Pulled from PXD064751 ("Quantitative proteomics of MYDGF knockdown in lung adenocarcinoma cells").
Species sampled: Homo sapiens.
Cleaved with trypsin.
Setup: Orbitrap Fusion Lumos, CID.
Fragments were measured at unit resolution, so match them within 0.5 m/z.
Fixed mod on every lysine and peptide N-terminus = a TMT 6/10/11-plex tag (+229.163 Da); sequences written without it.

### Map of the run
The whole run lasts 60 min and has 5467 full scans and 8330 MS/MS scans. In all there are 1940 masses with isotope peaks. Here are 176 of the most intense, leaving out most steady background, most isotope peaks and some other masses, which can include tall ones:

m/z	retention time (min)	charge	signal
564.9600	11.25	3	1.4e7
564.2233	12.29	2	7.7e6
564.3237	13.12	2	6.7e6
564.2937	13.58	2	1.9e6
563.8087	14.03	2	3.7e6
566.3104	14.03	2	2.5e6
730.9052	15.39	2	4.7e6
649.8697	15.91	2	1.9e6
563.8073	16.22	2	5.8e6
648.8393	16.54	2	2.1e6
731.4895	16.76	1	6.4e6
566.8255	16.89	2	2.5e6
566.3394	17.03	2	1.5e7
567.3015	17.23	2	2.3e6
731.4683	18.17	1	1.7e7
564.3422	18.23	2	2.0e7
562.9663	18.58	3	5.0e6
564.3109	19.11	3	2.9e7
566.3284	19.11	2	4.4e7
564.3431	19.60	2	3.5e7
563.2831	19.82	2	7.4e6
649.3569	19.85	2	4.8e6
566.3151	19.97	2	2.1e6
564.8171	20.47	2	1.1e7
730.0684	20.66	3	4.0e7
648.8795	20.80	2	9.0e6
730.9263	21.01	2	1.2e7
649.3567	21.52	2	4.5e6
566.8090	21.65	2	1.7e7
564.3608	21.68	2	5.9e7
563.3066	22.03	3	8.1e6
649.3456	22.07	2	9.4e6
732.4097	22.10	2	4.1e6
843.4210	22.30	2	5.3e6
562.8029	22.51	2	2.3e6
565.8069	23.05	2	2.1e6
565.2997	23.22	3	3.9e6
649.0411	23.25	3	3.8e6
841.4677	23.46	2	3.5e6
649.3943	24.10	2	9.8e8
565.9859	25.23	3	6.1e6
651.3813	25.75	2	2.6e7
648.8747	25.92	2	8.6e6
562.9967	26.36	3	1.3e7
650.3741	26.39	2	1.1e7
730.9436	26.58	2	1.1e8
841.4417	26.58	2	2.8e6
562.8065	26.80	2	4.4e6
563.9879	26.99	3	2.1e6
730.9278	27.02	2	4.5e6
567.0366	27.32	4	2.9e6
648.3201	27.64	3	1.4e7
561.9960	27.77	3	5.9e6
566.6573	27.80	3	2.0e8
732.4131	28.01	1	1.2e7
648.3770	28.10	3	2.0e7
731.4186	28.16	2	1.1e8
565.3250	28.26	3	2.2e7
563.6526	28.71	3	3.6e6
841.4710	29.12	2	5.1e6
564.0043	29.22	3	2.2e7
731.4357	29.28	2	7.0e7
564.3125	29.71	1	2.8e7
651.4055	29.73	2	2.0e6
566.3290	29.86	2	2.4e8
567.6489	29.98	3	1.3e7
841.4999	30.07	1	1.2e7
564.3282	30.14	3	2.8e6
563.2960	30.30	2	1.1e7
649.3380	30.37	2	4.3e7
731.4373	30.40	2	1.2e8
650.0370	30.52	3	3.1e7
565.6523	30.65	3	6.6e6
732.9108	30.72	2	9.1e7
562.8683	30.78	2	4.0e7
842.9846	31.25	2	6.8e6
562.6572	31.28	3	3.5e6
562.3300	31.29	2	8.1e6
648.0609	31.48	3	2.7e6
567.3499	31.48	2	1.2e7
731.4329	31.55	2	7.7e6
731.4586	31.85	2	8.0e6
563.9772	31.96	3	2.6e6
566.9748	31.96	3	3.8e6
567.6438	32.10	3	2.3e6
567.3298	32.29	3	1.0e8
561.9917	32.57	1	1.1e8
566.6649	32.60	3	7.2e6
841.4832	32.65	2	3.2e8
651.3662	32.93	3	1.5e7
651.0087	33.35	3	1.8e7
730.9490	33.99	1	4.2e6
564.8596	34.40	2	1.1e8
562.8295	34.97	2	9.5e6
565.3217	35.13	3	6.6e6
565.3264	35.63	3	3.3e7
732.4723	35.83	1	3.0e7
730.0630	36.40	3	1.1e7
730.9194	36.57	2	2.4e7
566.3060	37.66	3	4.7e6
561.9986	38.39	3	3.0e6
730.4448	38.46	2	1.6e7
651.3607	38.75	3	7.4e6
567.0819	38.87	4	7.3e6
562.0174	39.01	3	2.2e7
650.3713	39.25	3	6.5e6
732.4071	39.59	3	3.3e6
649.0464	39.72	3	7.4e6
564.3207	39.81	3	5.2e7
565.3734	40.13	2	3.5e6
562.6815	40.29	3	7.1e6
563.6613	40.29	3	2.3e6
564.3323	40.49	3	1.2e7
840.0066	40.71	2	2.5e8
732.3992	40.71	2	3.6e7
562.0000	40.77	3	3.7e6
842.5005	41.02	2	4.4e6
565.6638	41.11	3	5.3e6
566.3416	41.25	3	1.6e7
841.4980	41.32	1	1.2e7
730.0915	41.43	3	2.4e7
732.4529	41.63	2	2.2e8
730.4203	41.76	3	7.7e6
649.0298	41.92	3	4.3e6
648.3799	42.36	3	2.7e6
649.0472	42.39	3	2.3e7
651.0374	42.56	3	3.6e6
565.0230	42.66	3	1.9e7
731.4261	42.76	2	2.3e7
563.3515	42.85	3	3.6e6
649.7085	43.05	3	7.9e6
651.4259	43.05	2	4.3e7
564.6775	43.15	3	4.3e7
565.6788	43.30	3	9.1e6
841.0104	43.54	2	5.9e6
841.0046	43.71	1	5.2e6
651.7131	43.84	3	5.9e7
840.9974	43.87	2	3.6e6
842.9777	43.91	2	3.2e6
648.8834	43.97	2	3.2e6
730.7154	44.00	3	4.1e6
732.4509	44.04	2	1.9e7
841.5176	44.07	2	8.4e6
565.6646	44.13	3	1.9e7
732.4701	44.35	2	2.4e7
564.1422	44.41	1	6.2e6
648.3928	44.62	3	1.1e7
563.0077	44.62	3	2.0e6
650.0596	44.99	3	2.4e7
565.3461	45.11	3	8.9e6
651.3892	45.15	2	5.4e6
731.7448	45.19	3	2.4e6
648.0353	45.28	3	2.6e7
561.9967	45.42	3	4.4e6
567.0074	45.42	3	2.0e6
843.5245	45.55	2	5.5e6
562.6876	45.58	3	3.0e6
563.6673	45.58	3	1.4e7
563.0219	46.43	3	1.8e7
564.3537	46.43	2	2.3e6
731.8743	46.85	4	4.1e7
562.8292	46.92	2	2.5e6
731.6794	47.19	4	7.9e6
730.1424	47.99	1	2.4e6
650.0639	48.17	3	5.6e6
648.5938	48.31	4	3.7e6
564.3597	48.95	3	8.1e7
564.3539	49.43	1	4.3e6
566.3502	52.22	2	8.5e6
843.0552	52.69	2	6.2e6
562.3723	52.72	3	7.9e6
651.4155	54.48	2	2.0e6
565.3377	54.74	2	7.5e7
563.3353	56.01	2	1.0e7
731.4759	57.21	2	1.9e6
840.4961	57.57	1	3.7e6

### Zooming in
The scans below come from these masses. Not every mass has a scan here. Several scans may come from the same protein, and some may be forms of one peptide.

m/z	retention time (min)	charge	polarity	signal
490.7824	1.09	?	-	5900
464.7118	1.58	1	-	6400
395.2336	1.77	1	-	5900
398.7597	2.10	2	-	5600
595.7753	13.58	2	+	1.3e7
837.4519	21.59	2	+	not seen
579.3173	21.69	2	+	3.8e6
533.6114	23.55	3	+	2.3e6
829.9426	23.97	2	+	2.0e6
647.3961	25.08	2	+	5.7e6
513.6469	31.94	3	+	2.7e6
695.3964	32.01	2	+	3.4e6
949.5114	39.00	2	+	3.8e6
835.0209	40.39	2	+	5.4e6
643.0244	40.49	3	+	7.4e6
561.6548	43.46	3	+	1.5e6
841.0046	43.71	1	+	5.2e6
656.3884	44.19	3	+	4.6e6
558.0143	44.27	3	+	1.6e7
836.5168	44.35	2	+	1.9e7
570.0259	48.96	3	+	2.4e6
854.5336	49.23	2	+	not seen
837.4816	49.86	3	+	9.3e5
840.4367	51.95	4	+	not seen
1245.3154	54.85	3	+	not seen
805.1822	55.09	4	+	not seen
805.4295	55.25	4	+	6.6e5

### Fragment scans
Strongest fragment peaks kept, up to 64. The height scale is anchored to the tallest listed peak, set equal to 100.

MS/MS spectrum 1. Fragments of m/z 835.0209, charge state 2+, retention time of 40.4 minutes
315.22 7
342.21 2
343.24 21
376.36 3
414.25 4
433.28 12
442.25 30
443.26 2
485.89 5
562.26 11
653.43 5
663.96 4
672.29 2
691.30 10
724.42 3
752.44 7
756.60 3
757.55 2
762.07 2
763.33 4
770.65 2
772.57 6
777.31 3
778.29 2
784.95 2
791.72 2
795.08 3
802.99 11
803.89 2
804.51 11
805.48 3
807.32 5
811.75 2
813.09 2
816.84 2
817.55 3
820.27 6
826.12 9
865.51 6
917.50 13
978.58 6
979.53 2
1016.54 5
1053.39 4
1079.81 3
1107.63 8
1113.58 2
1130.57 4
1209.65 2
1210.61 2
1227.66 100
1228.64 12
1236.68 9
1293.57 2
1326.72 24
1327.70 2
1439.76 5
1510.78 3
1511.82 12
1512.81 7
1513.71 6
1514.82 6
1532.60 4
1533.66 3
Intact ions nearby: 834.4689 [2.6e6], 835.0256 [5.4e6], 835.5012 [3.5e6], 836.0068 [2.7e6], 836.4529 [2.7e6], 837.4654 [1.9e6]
Peak annotations: y1 +K = 376.36; y2 +G = 433.28; y3 +Q(+0.98) = 562.26; y4 +E = 691.30; y5 +L = 804.51; y6 +L = 917.50; y7 +V = 1016.54; y8 +N = 1130.57; y9 +P = 1227.66; y10 +V = 1326.72; y10(2+) = 663.96; b1 +I = 343.24; b2 +V = 442.25; b4 +PN = 653.43; b5 +V = 752.44; b6 +L = 865.51; b7 +L = 978.58; b8 +E = 1107.63; b9 +Q(+0.98) = 1236.68; b10 +G = 1293.57; y8-NH3 = 1113.58; y9-H2O = 1209.65; y9-NH3 = 1210.61; a1 = 315.22; a2 = 414.25; a5 = 724.42; precursor-H2O(2+) = 826.12; b2+i = 443.26; y5+i = 805.48; b7+i = 979.53; y9+i = 1228.64; y10+i = 1327.70
Proposed peptides:
1) IVPNVLLEQ(+0.98)GK | secure

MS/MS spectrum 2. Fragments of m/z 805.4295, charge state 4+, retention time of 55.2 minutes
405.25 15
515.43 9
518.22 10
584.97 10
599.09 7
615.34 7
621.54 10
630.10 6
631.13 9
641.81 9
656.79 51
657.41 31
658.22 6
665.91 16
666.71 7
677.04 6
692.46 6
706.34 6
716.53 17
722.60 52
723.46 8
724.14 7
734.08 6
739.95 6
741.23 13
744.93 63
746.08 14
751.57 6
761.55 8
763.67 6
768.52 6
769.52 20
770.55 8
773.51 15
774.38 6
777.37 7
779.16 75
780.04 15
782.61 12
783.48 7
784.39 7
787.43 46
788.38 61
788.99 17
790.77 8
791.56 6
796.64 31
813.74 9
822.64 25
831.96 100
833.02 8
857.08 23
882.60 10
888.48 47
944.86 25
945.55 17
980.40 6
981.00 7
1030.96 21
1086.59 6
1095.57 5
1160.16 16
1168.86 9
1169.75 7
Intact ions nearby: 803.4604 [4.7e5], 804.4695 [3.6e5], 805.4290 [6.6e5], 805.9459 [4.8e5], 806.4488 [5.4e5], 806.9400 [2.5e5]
Peak annotations: y5 = 615.34; y12(2+) = 716.53; y13(2+) +G = 744.93; y14(2+) +S = 788.38; y15(2+) +S = 831.96; y16(2+) +L = 888.48; y17(2+) +L = 944.86; y18(2+) +A = 980.40; y19(2+) +T = 1030.96; y20(2+) +E = 1095.57; y21(2+) +F = 1168.86; b5 = 769.52; b6 +L = 882.60; b11(2+) = 722.60; b13(2+) +LS = 822.64; y21-H2O(2+) = 1160.16; b5-H2O = 751.57; b13-H2O(2+) = 813.74; b14-H2O(2+) = 857.08; b5+i = 770.55
Proposed peptides:
1) DLVVLLFETALLSSGFSLEDPQTHSN(+0.98)R | favoured
2) DLVVLLFETALLSSGFSLEDPQ(+0.98)THSNR | outside chance

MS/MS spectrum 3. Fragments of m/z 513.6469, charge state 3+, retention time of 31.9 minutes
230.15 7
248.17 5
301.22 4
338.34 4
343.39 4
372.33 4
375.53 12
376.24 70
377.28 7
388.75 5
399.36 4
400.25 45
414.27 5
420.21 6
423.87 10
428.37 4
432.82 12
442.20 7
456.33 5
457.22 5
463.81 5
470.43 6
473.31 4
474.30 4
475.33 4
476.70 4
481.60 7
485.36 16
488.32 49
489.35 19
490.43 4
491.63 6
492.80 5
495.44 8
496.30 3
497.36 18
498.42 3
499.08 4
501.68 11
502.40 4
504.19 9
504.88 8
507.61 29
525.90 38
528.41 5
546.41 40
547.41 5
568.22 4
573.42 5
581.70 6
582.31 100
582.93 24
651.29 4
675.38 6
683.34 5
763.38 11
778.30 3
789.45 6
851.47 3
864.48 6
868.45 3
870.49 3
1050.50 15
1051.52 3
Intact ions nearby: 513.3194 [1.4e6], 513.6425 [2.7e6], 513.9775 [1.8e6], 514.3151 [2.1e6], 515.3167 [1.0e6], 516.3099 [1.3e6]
Peak annotations: y1 +K = 376.24; y2 +L = 489.35; y3 +G = 546.41; y4 +E = 675.38; y5(2+) +T = 388.75; y6(2+) +Y = 470.43; b1 +A = 301.22; b2 +V = 400.25; b5 +ISY = 763.38; b6 +T = 864.48; b6(2+) = 432.82; b7(2+) +E = 497.36; b8 +G = 1050.50; b8(2+) = 525.90; y7-H2O(2+) = 504.88; b6-H2O(2+) = 423.87; b7-H2O(2+) = 488.32; a2 = 372.33; a3 = 485.36; b9(2+) or b4-H2O = 582.31; precursor-H2O(3+) = 507.61; y1+i = 377.28; y2+i = 490.43; y3+i = 547.41; b8+i = 1051.52
Proposed peptides:
1) AVISYTEGLK | secure

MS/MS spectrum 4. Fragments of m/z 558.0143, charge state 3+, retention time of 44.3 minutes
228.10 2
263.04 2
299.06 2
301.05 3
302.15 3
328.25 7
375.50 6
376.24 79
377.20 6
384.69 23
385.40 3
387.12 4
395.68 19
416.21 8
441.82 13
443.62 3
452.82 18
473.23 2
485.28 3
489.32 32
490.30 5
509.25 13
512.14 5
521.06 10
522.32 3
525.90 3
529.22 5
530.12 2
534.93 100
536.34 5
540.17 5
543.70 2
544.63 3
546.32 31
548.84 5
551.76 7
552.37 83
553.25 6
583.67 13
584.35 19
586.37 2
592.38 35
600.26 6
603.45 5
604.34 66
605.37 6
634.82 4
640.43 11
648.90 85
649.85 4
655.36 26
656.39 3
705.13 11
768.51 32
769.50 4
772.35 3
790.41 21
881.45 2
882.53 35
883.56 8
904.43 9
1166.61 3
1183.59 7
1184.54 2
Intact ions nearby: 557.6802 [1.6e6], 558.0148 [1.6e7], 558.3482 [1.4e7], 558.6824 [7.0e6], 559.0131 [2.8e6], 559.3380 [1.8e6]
Peak annotations: y1 +K = 376.24; y2 +I = 489.32; y3 +D = 604.34; y4 +W = 790.41; y4(2+) = 395.68; y5 +N = 904.43; y5(2+) = 452.82; y6(2+) +L = 509.25; b1 +A = 301.05; b3 +LA = 485.28; b4 +V = 584.35; b5 +A = 655.36; b5(2+) = 328.25; b6 +L = 768.51; b6(2+) = 384.69; b7 +N = 882.53; b7(2+) = 441.82; b8(2+) +W = 534.93; b9 +D = 1183.59; b9(2+) = 592.38; b10(2+) +I = 648.90; y3-H2O = 586.37; y4-H2O = 772.35; b8-H2O(2+) = 525.90; b9-NH3 = 1166.61; y1+i = 377.20; y2+i = 490.30; y3+i = 605.37; b5+i = 656.39; b6+i = 769.50; b7+i = 883.56; b9+i = 1184.54
Proposed peptides:
1) ALAVALNWDIK | secure

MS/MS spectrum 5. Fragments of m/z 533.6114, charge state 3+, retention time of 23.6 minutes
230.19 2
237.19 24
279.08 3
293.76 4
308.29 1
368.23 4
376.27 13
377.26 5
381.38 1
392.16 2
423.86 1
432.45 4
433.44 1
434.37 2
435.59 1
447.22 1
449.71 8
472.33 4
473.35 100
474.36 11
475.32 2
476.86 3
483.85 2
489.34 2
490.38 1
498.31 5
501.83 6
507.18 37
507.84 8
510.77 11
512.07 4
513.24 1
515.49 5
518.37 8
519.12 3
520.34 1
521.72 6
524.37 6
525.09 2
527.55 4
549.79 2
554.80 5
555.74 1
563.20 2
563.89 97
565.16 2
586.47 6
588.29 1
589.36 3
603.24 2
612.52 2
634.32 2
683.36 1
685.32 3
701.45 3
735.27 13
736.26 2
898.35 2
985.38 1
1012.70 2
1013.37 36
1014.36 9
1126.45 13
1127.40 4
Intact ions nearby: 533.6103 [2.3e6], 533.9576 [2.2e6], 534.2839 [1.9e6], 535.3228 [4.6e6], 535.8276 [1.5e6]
Peak annotations: y1 +K = 376.27; y2 +P = 473.35; y3 +L = 586.47; y3(2+) = 293.76; y4 +D = 701.45; b5 = 735.27; b5(2+) = 368.23; b6 +Y = 898.35; b6(2+) = 449.71; b7 +D = 1013.37; b7(2+) = 507.18; b9-H2O(2+) = 603.24; y2(2+) or b3(2+) = 237.19; y7(2+) or b8(2+) = 563.89; b8 or y7 = 1126.45; y2+i = 474.36; b5+i = 736.26; b7+i = 1014.36
Proposed peptides:
1) GDADM(+15.99)YDLPK | secure

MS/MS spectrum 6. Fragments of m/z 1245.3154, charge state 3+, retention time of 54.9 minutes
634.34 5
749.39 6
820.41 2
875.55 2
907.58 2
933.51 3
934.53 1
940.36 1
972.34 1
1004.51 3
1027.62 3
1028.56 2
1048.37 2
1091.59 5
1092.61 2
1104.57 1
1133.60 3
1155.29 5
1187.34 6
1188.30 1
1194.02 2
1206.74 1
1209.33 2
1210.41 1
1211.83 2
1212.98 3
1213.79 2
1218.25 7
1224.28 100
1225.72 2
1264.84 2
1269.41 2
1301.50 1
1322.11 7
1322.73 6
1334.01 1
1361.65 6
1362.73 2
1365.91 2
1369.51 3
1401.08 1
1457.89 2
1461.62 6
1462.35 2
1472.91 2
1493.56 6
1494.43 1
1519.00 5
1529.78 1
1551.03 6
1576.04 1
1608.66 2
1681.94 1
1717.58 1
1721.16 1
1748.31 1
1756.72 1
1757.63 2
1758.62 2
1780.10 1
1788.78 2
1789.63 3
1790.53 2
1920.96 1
Peak annotations: y9 = 1091.59; y13(2+) = 907.58; y18(2+) = 1187.34; y24(2+) = 1493.56; y25(2+) +D = 1551.03; b4 = 634.34; b5 +D = 749.39; b6 +A = 820.41; b7 +I = 933.51; b9 +AE = 1133.60; b11 +LD = 1361.65; b16 = 1920.96; b20(2+) = 1322.11; b23(2+) +STL = 1472.91; y15-H2O(2+) = 1027.62; b7+i = 934.53; y9+i = 1092.61; b11+i = 1362.73
Proposed peptides:
1) AAFDDAIAELDTLSEESYKDSTLIM(+15.99)Q(+0.98)LLR | favoured

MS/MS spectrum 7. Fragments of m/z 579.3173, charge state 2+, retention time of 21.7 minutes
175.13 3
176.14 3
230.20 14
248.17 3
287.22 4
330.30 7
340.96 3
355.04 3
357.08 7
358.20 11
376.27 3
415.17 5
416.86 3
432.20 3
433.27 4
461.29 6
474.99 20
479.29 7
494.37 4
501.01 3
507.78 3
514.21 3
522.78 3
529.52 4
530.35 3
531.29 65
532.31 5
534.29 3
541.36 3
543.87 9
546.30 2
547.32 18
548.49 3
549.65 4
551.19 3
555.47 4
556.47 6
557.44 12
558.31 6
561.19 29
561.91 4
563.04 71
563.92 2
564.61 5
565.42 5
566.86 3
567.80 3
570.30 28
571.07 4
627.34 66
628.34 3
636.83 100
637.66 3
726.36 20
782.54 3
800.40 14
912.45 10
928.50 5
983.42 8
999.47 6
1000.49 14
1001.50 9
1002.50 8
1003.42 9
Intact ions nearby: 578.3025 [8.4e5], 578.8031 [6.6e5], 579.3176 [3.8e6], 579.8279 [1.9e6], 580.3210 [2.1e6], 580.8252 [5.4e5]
Peak annotations: y1 +R = 175.13; y3 +WA = 432.20; y4 +V = 531.29; y7 +PGD = 800.40; b1 +G = 287.22; b2 +A = 358.20; b5 +PGD = 627.34; b6 +V = 726.36; b7 +W = 912.45; b8 +A = 983.42; y3-NH3 = 415.17; y4-NH3 = 514.21; a2 = 330.30; precursor-H2O(2+) = 570.30; y4+i = 532.31
Proposed peptides:
1) GAPGDVWAR | probable

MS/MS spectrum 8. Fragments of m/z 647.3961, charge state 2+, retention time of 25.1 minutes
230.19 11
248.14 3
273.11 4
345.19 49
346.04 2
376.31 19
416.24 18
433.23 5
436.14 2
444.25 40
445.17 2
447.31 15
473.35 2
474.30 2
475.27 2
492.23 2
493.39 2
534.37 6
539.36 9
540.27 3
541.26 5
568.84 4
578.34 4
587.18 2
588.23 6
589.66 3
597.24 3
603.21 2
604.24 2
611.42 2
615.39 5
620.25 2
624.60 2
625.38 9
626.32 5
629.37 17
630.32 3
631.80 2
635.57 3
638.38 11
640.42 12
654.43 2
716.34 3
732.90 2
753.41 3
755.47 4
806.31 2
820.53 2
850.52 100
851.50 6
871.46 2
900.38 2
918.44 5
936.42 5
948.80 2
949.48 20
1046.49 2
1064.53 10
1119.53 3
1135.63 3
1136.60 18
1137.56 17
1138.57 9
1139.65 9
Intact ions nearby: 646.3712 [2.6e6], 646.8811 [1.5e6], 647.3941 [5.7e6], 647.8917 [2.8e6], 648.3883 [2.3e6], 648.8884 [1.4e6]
Peak annotations: y1 +K = 376.31; y2 +Y = 539.36; y3 +T = 640.42; y4 +I = 753.41; y5 +P = 850.52; y6 +V = 949.48; y6(2+) = 475.27; b1 +D = 345.19; b2 +V = 444.25; b3 +P = 541.26; b4 +I = 654.43; b5 +T = 755.47; b6 +Y = 918.44; a2 = 416.24; precursor-H2O(2+) = 638.38; b2+i = 445.17; y2+i = 540.27; y5+i = 851.50
Proposed peptides:
1) DVPITYK | secure

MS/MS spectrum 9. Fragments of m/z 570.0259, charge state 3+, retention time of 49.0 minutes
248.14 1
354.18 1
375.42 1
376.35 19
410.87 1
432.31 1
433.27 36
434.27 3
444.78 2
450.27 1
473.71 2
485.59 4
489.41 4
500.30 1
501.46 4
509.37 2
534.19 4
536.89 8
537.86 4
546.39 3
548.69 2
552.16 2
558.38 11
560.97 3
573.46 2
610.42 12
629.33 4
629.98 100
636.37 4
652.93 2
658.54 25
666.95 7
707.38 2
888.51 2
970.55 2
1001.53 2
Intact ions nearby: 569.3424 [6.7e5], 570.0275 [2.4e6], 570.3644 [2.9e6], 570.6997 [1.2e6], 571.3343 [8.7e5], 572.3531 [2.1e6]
Peak annotations: y1 +K = 376.35; y2 +I = 489.41; y3 +M(+15.99) = 636.37; y4 +A = 707.38; b6 = 888.51; b6(2+) = 444.78; b7 +I = 1001.53; b7(2+) = 501.46; b8(2+) +A = 536.89; b9(2+) +M(+15.99) = 610.42
Proposed peptides:
1) FALVEVIAM(+15.99)IK | probable

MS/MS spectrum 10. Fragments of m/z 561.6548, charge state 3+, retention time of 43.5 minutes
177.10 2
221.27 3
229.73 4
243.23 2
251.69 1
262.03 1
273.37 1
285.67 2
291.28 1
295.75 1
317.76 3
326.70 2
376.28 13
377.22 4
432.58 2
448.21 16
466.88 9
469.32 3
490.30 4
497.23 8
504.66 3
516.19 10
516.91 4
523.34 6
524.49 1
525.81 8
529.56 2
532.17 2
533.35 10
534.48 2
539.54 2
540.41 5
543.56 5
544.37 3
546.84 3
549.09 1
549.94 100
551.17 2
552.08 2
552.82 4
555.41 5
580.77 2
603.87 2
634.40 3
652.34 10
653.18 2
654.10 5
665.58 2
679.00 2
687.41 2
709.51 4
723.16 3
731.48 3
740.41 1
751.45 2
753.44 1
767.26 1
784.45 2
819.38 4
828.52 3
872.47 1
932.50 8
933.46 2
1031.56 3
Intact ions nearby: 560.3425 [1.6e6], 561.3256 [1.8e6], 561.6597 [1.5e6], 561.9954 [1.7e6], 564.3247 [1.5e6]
Peak annotations: y1 +K = 376.28; y2 +M(+15.99) = 523.34; y3 +E = 652.34; y3(2+) = 326.70; y6(2+) +ELV = 497.23; b5 = 819.38; b6 +L = 932.50; b6(2+) = 466.88; b7 +V = 1031.56; b7(2+) = 516.19; b8(2+) +E = 580.77; y3-H2O = 634.40; y7-H2O(2+) = 552.82; a3 = 533.35; y1+i = 377.22; y2+i = 524.49; y3+i = 653.18; b6+i = 933.46
Proposed peptides:
1) AIFEELVEM(+15.99)K | secure

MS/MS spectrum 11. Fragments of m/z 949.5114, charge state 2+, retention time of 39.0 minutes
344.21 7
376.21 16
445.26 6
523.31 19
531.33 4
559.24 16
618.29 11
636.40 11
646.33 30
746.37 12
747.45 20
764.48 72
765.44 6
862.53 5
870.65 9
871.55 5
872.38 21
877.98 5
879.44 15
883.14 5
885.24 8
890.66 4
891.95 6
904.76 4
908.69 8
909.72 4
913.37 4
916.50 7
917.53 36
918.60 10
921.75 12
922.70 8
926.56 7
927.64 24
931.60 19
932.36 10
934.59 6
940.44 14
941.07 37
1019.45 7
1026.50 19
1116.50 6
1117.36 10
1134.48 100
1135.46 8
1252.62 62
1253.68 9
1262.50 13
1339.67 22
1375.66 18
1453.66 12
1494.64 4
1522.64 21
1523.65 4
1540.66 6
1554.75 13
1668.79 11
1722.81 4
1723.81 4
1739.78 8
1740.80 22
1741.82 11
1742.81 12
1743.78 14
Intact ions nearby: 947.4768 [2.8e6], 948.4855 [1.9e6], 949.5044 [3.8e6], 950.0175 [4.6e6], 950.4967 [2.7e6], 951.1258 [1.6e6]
Peak annotations: y1 +K = 376.21; y2 +F = 523.31; y3 +L = 636.40; y4 +Q = 764.48; y5 +D = 879.44; y6 +F = 1026.50; y8 +PE = 1252.62; y9 +S = 1339.67; y10 +N = 1453.66; y11 +T = 1554.75; b1 +N = 344.21; b2 +T = 445.26; b3 +N = 559.24; b4 +S = 646.33; b6 +PE = 872.38; b7 +F = 1019.45; b8 +D = 1134.48; b9 +Q = 1262.50; b10 +L = 1375.66; b11 +F = 1522.64; y4-H2O = 746.37; y4-NH3 = 747.45; y5-NH3 = 862.53; b8-H2O = 1116.50; b8-NH3 = 1117.36; a3 = 531.33; a11 = 1494.64; a4 or y3-H2O = 618.29; precursor-H2O(2+) = 940.44; y4+i = 765.44; b8+i = 1135.46; y8+i = 1253.68; b11+i = 1523.65
Proposed peptides:
1) NTNSPEFDQLFK | secure

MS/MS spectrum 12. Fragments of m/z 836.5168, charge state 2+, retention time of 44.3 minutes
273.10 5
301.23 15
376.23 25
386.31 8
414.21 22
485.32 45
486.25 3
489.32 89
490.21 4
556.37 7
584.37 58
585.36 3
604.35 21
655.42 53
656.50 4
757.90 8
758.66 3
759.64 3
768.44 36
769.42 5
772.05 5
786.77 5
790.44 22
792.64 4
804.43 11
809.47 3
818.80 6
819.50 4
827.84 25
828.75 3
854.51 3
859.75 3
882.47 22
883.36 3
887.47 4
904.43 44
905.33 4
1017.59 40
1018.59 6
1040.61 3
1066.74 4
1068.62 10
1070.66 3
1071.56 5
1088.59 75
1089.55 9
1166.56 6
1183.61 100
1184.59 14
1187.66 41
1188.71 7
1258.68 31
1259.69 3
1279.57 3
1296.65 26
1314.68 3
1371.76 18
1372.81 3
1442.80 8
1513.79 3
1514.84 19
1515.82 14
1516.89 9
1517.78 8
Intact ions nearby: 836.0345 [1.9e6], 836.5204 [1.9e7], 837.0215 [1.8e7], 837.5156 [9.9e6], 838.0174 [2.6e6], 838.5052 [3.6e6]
The same neutral mass as scan 4, in a different charge state and at about the same time. Shared peaks include scan 4's b6, b7, b9, y1, y2, y3, y4 and y5.
Peak annotations: y1 +K = 376.23; y2 +I = 489.32; y3 +D = 604.35; y4 +W = 790.44; y5 +N = 904.43; y6 +L = 1017.59; y7 +A = 1088.59; y8 +V = 1187.66; y9 +A = 1258.68; y10 +L = 1371.76; b1 +A = 301.23; b2 +L = 414.21; b3 +A = 485.32; b4 +V = 584.37; b5 +A = 655.42; b6 +L = 768.44; b7 +N = 882.47; b8 +W = 1068.62; b9 +D = 1183.61; b10 +I = 1296.65; y5-NH3 = 887.47; y7-H2O = 1070.66; y7-NH3 = 1071.56; b9-NH3 = 1166.56; a1 = 273.10; a2 = 386.31; a4 = 556.37; a7 = 854.51; a8 = 1040.61; b3+i = 486.25; y2+i = 490.21; b4+i = 585.36; b5+i = 656.50; b6+i = 769.42; b7+i = 883.36; y5+i = 905.33; y6+i = 1018.59; y7+i = 1089.55; b9+i = 1184.59; y8+i = 1188.71; y9+i = 1259.69; y10+i = 1372.81
Proposed peptides:
1) ALAVALNWDIK | secure

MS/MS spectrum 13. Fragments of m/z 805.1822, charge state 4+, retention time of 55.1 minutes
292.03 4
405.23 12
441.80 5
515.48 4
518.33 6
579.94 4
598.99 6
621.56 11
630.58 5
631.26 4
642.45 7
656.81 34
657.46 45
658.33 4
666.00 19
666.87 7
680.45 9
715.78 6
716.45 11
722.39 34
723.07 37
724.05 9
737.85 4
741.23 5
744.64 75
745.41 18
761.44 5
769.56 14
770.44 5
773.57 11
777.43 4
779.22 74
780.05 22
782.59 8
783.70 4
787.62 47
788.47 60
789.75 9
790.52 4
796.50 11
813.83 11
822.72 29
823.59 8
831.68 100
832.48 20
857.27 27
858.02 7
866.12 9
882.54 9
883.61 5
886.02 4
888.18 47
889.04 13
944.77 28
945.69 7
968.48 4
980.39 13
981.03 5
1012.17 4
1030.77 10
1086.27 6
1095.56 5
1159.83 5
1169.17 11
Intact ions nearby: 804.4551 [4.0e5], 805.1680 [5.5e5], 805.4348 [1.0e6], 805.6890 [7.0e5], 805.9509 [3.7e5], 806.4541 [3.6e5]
Peak annotations: y10(2+) = 598.99; y11(2+) +S = 642.45; y13(2+) +GF = 744.64; y14(2+) +S = 787.62; y15(2+) +S = 831.68; y16(2+) +L = 888.18; y17(2+) +L = 944.77; y18(2+) +A = 980.39; y19(2+) +T = 1030.77; b5 = 769.56; b6 +L = 882.54; b10(2+) = 666.00; b11(2+) +L = 722.39; b14(2+) +LSS = 866.12; b14-H2O(2+) = 857.27; b5+i = 770.44; b6+i = 883.61
Proposed peptides:
1) DLVVLLFETALLSSGFSLEDPQTHSNR | secure

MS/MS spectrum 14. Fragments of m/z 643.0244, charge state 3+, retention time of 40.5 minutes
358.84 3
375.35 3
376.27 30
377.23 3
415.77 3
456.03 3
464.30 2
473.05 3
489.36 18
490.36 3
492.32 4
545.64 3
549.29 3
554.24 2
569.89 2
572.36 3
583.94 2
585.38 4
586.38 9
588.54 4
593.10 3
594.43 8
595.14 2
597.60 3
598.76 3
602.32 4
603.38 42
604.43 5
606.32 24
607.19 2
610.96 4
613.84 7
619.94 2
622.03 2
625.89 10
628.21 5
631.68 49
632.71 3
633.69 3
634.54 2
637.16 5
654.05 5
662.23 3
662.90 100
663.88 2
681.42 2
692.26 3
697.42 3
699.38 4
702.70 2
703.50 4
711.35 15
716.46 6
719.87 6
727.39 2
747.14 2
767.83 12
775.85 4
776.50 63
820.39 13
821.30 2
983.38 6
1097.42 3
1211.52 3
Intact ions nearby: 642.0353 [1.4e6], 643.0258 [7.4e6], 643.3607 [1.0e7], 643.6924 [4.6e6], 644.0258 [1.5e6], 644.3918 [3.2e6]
Peak annotations: y1 +K = 376.27; y2 +L = 489.36; y3 +N = 603.38; y4 +L = 716.46; y5(2+) +N = 415.77; y7(2+) +YN = 554.24; b3 +W(+31.99)MI = 692.26; b4 +Q = 820.39; b5 +Y = 983.38; b5(2+) = 492.32; b6 +N = 1097.42; b6(2+) = 549.29; b7 +N = 1211.52; b7(2+) = 606.32; b8(2+) +L = 662.90; b9(2+) +N = 719.87; b10(2+) +L = 776.50; y3-H2O = 585.38; y3-NH3 = 586.38; b10-H2O(2+) or b10-NH3(2+) = 767.83; y1+i = 377.23; y2+i = 490.36; y3+i = 604.43; b4+i = 821.30
Proposed peptides:
1) W(+31.99)MIQYNNLNLK | uncertain
2) WM(+31.99)IQYNNLNLK | uncertain

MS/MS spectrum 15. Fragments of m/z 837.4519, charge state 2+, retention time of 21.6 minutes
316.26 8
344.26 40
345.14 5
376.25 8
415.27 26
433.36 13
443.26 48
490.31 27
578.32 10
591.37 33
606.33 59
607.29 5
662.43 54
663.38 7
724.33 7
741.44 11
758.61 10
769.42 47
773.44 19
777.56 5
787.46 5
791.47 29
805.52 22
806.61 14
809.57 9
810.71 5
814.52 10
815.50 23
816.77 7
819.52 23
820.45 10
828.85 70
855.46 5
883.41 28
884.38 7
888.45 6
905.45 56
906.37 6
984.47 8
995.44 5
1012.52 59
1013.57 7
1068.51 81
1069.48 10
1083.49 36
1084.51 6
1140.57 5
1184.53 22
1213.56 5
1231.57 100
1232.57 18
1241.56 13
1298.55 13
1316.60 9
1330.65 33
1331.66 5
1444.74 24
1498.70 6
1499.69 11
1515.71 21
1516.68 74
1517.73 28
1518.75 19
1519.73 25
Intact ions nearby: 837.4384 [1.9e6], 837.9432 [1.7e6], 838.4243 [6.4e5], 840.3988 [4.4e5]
Peak annotations: y1 +K = 376.25; y2 +G = 433.36; y3 +G = 490.31; y4 +T = 591.37; y5 +A = 662.43; y6 +E = 791.47; y7 +N = 905.45; y8 +Y = 1068.51; y9 +Y = 1231.57; y10 +V = 1330.65; b1 +N = 344.26; b2 +V = 443.26; b3 +Y = 606.33; b4 +Y = 769.42; b5 +N = 883.41; b6 +E = 1012.52; b7 +A = 1083.49; b8 +T = 1184.53; b9 +G = 1241.56; b10 +G = 1298.55; y6-H2O = 773.44; y7-NH3 = 888.45; b6-NH3 = 995.44; a1 = 316.26; a3 = 578.32; a4 = 741.44; a5 = 855.46; a6 = 984.47; a2 or y2-H2O = 415.27; precursor-H2O(2+) = 828.85; y5+i = 663.38; b5+i = 884.38; y7+i = 906.37; b6+i = 1013.57; y8+i = 1069.48; b7+i = 1084.51; y9+i = 1232.57; y10+i = 1331.66
Proposed peptides:
1) NVYYNEATGGK | secure

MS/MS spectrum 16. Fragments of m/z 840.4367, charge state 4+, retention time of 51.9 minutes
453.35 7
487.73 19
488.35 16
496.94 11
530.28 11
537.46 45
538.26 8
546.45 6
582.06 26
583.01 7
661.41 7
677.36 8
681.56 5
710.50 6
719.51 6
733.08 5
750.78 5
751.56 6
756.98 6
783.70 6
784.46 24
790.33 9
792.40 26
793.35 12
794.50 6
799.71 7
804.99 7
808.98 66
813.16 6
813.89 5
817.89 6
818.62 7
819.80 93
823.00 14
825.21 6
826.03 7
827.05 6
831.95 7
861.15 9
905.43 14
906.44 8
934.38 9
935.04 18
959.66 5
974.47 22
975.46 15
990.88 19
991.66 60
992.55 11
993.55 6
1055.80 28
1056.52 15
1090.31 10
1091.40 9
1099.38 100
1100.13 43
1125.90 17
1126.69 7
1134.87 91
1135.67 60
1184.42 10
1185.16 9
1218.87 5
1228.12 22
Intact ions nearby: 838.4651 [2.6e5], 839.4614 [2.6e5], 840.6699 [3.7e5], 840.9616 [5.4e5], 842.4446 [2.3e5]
Peak annotations: y12(2+) = 719.51; y15(2+) +AVL = 861.15; y16(2+) +M(+15.99) = 934.38; y17(2+) +I = 990.88; y18(2+) +E = 1055.80; y19(2+) +S = 1099.38; y20(2+) +A = 1134.87; y21(2+) +V = 1184.42; b3 +TAQ = 530.28; b4 +F = 677.36; b5 +D = 792.40; b6 +I = 905.43; b7(2+) +S = 496.94; b7-H2O = 974.47; b5+i = 793.35; b6+i = 906.44; b7-H2O+i = 975.46
Proposed peptides:
1) TAQFDISVASEIM(+15.99)AVLALTTSLEDM(+15.99)RER | probable

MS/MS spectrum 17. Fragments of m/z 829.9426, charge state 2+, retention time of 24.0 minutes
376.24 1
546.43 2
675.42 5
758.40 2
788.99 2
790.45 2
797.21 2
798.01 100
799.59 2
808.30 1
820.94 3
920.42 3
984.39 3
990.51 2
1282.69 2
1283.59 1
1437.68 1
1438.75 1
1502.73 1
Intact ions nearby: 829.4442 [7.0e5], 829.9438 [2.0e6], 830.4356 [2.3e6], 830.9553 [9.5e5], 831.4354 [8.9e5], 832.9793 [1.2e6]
Peak annotations: y1 +K = 376.24; y3 +GL = 546.43; y4 +E = 675.42; y5 +D = 790.45; y9 = 1282.69; b6 = 984.39; b9 +EGL = 1283.59; precursor-H2O(2+) = 820.94
Proposed peptides:
1) M(+15.99)YETVDEGLK | probable

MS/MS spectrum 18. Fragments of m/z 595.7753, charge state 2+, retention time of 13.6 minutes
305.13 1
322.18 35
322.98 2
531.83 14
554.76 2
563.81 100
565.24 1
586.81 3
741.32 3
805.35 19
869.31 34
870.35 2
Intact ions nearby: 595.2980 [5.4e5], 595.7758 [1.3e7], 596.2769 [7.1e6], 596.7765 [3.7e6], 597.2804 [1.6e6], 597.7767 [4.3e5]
Peak annotations: y2 +FR = 322.18; b5 = 869.31; y2-NH3 = 305.13; precursor-H2O(2+) = 586.81; b5+i = 870.35
Proposed peptides:
1) TM(+15.99)M(+15.99)EDFR | uncertain

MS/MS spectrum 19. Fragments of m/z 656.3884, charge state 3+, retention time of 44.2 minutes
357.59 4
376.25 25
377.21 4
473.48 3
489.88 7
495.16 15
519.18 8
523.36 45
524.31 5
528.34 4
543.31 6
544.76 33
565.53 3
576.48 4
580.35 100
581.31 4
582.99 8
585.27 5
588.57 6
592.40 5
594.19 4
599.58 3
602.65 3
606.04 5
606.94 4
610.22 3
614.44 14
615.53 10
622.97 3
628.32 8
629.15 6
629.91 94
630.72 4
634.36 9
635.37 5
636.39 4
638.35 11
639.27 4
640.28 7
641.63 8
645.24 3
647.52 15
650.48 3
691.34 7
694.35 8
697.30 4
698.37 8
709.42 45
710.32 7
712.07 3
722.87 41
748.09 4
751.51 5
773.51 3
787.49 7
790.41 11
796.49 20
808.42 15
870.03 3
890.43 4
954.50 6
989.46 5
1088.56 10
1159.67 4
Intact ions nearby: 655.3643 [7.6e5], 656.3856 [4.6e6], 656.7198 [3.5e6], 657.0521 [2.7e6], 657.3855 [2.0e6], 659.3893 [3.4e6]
Peak annotations: y1 +K = 376.25; y2 +F = 523.36; y4 +N(+0.98)A = 709.42; y5 +V = 808.42; y7(2+) +VA = 489.88; b4 = 694.35; b6 +PV = 890.43; b7 +V = 989.46; b7(2+) = 495.16; b8 +V = 1088.56; b8(2+) = 544.76; b9 +A = 1159.67; b9(2+) = 580.35; b10(2+) +V = 629.91; y4-H2O = 691.34; y5-H2O = 790.41; b12(2+) or y12(2+) = 722.87; y4+i = 710.32
Proposed peptides:
1) M(+15.99)FGIPVVVAVN(+0.98)AFK | secure

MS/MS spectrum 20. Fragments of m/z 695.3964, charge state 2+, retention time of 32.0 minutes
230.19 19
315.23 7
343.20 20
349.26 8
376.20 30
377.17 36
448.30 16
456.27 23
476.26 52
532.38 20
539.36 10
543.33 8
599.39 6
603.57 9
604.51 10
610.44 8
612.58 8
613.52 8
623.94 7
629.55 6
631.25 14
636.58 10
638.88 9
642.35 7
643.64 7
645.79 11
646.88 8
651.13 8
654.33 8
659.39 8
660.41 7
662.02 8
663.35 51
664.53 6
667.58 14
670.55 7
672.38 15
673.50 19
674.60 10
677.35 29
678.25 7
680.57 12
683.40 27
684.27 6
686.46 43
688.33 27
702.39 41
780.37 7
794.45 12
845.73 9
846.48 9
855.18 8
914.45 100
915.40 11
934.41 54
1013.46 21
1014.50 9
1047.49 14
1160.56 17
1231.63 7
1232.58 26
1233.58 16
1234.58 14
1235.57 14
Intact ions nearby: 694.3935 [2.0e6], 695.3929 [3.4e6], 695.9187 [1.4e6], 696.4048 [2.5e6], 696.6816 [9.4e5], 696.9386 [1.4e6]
Peak annotations: y1 +K = 376.20; y2 +Y = 539.36; y3 +Y = 702.39; y5 +PD = 914.45; y6 +V = 1013.46; b1 +F = 377.17; b2 +V = 476.26; b4 +PD = 688.33; b6 +YY = 1014.50; a1 = 349.26; a2 = 448.30; precursor-H2O(2+) = 686.46; y5+i = 915.40
Proposed peptides:
1) FVPDYYK | probable

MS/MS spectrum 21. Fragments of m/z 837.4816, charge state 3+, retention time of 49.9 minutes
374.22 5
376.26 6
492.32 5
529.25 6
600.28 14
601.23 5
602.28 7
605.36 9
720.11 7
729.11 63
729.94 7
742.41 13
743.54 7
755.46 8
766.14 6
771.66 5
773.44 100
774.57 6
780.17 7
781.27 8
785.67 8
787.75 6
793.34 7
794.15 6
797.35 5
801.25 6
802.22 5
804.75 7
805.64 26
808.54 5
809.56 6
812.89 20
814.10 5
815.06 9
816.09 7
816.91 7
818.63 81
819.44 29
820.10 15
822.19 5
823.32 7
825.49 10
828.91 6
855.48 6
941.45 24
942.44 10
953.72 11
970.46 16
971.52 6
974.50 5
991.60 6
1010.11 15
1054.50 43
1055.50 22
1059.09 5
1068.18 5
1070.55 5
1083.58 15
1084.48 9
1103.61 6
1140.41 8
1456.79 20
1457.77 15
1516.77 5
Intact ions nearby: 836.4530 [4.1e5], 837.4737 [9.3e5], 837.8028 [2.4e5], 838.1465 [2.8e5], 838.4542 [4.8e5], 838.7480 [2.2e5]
Peak annotations: y4 = 492.32; y5 +L = 605.36; y6 +H = 742.41; y7 +L = 855.48; y8 +D = 970.46; y9 +L = 1083.58; y12 +PYL = 1456.79; y12(2+) = 729.11; y13(2+) +I = 785.67; y17(2+) = 991.60; b3 +SLV = 529.25; b4 +A = 600.28; b7 +PDE = 941.45; b8 +I = 1054.50; b15(2+) = 953.72; b16(2+) +L = 1010.11; b4+i = 601.23; y6+i = 743.54; b7+i = 942.44; y8+i = 971.52; b8+i = 1055.50; y9+i = 1084.48; y12+i = 1457.77
Proposed peptides:
1) SLVAPDEIPYLLDLHLFLGR | secure

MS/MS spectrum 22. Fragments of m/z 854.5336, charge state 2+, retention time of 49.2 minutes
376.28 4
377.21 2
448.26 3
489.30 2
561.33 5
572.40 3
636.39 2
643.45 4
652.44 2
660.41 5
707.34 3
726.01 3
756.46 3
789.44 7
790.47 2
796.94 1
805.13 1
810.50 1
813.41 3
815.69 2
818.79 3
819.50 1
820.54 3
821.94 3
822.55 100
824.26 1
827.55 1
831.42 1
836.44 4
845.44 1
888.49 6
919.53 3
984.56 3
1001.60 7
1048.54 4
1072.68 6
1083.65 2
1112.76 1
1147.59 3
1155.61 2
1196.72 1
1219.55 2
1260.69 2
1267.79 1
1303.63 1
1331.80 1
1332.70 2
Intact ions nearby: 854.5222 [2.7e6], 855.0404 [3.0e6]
The same neutral mass as scan 9, at another charge and at about the same time. Recurring here: that scan's b6, b7, y1, y2, y3 and y4.
Peak annotations: y1 +K = 376.28; y2 +I = 489.30; y3 +M(+15.99) = 636.39; y4 +A = 707.34; y5 +I = 820.54; y6 +V = 919.53; y7 +E = 1048.54; y8 +V = 1147.59; b2 +FA = 448.26; b3 +L = 561.33; b4 +V = 660.41; b5 +E = 789.44; b6 +V = 888.49; b7 +I = 1001.60; b8 +A = 1072.68; b9 +M(+15.99) = 1219.55; b10 +I = 1332.70; b7-NH3 = 984.56; b5+i = 790.47
Proposed peptides:
1) FALVEVIAM(+15.99)IK | secure

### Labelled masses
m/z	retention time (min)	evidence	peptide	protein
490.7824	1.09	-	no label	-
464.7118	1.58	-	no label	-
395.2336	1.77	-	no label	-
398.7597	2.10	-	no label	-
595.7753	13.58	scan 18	TM(+15.99)M(+15.99)EDFR (uncertain)	EIF3B, if the peptide is right
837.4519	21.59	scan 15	NVYYNEATGGK	TUBB4B
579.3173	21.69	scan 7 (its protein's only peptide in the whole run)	GAPGDVWAR	B3GALT6 (rests on one peptide)
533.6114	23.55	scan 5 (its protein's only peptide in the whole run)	GDADM(+15.99)YDLPK	EMD (rests on one peptide)
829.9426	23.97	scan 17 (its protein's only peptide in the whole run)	M(+15.99)YETVDEGLK	POGLUT3 (rests on one peptide)
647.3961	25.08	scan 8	DVPITYK	POLR3B
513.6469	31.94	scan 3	AVISYTEGLK	TTC4
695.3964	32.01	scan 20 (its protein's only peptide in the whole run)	FVPDYYK	TAF1L (or a close relative) (rests on one peptide)
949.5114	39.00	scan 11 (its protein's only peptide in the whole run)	NTNSPEFDQLFK	CC2D1B (rests on one peptide)
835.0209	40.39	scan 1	IVPNVLLEQ(+0.98)GK	CS
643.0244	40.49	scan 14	W(+31.99)MIQYNNLNLK (site uncertain)	MTHFD1
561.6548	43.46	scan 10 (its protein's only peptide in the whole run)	AIFEELVEM(+15.99)K	ASPM (rests on one peptide)
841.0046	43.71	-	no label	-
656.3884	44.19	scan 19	M(+15.99)FGIPVVVAVN(+0.98)AFK	MTHFD1
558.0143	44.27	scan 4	ALAVALNWDIK	DFFA
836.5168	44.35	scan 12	ALAVALNWDIK	DFFA
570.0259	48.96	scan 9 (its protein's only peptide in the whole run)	FALVEVIAM(+15.99)IK	CYFIP1 (rests on one peptide)
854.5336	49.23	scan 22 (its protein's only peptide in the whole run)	FALVEVIAM(+15.99)IK	CYFIP1 (rests on one peptide)
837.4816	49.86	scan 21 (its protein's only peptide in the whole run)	SLVAPDEIPYLLDLHLFLGR	DDX54 (rests on one peptide)
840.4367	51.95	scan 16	TAQFDISVASEIM(+15.99)AVLALTTSLEDM(+15.99)RER	MTHFD1
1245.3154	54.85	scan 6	AAFDDAIAELDTLSEESYKDSTLIM(+15.99)Q(+0.98)LLR (uncertain)	YWHAE, if the peptide is right
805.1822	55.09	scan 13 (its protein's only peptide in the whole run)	DLVVLLFETALLSSGFSLEDPQTHSNR	HSP90AB1 (rests on one peptide)
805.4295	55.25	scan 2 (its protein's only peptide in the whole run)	DLVVLLFETALLSSGFSLEDPQTHSN(+0.98)R (site uncertain)	HSP90AB1 (rests on one peptide)

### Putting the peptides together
- Scans 14, 16 and 19: 3 peptides of C-1-tetrahydrofolate synthase, cytoplasmic (MTHFD1, P11586). These scans cover residues 303-313, 558-585 and 747-760 of its 935 residues.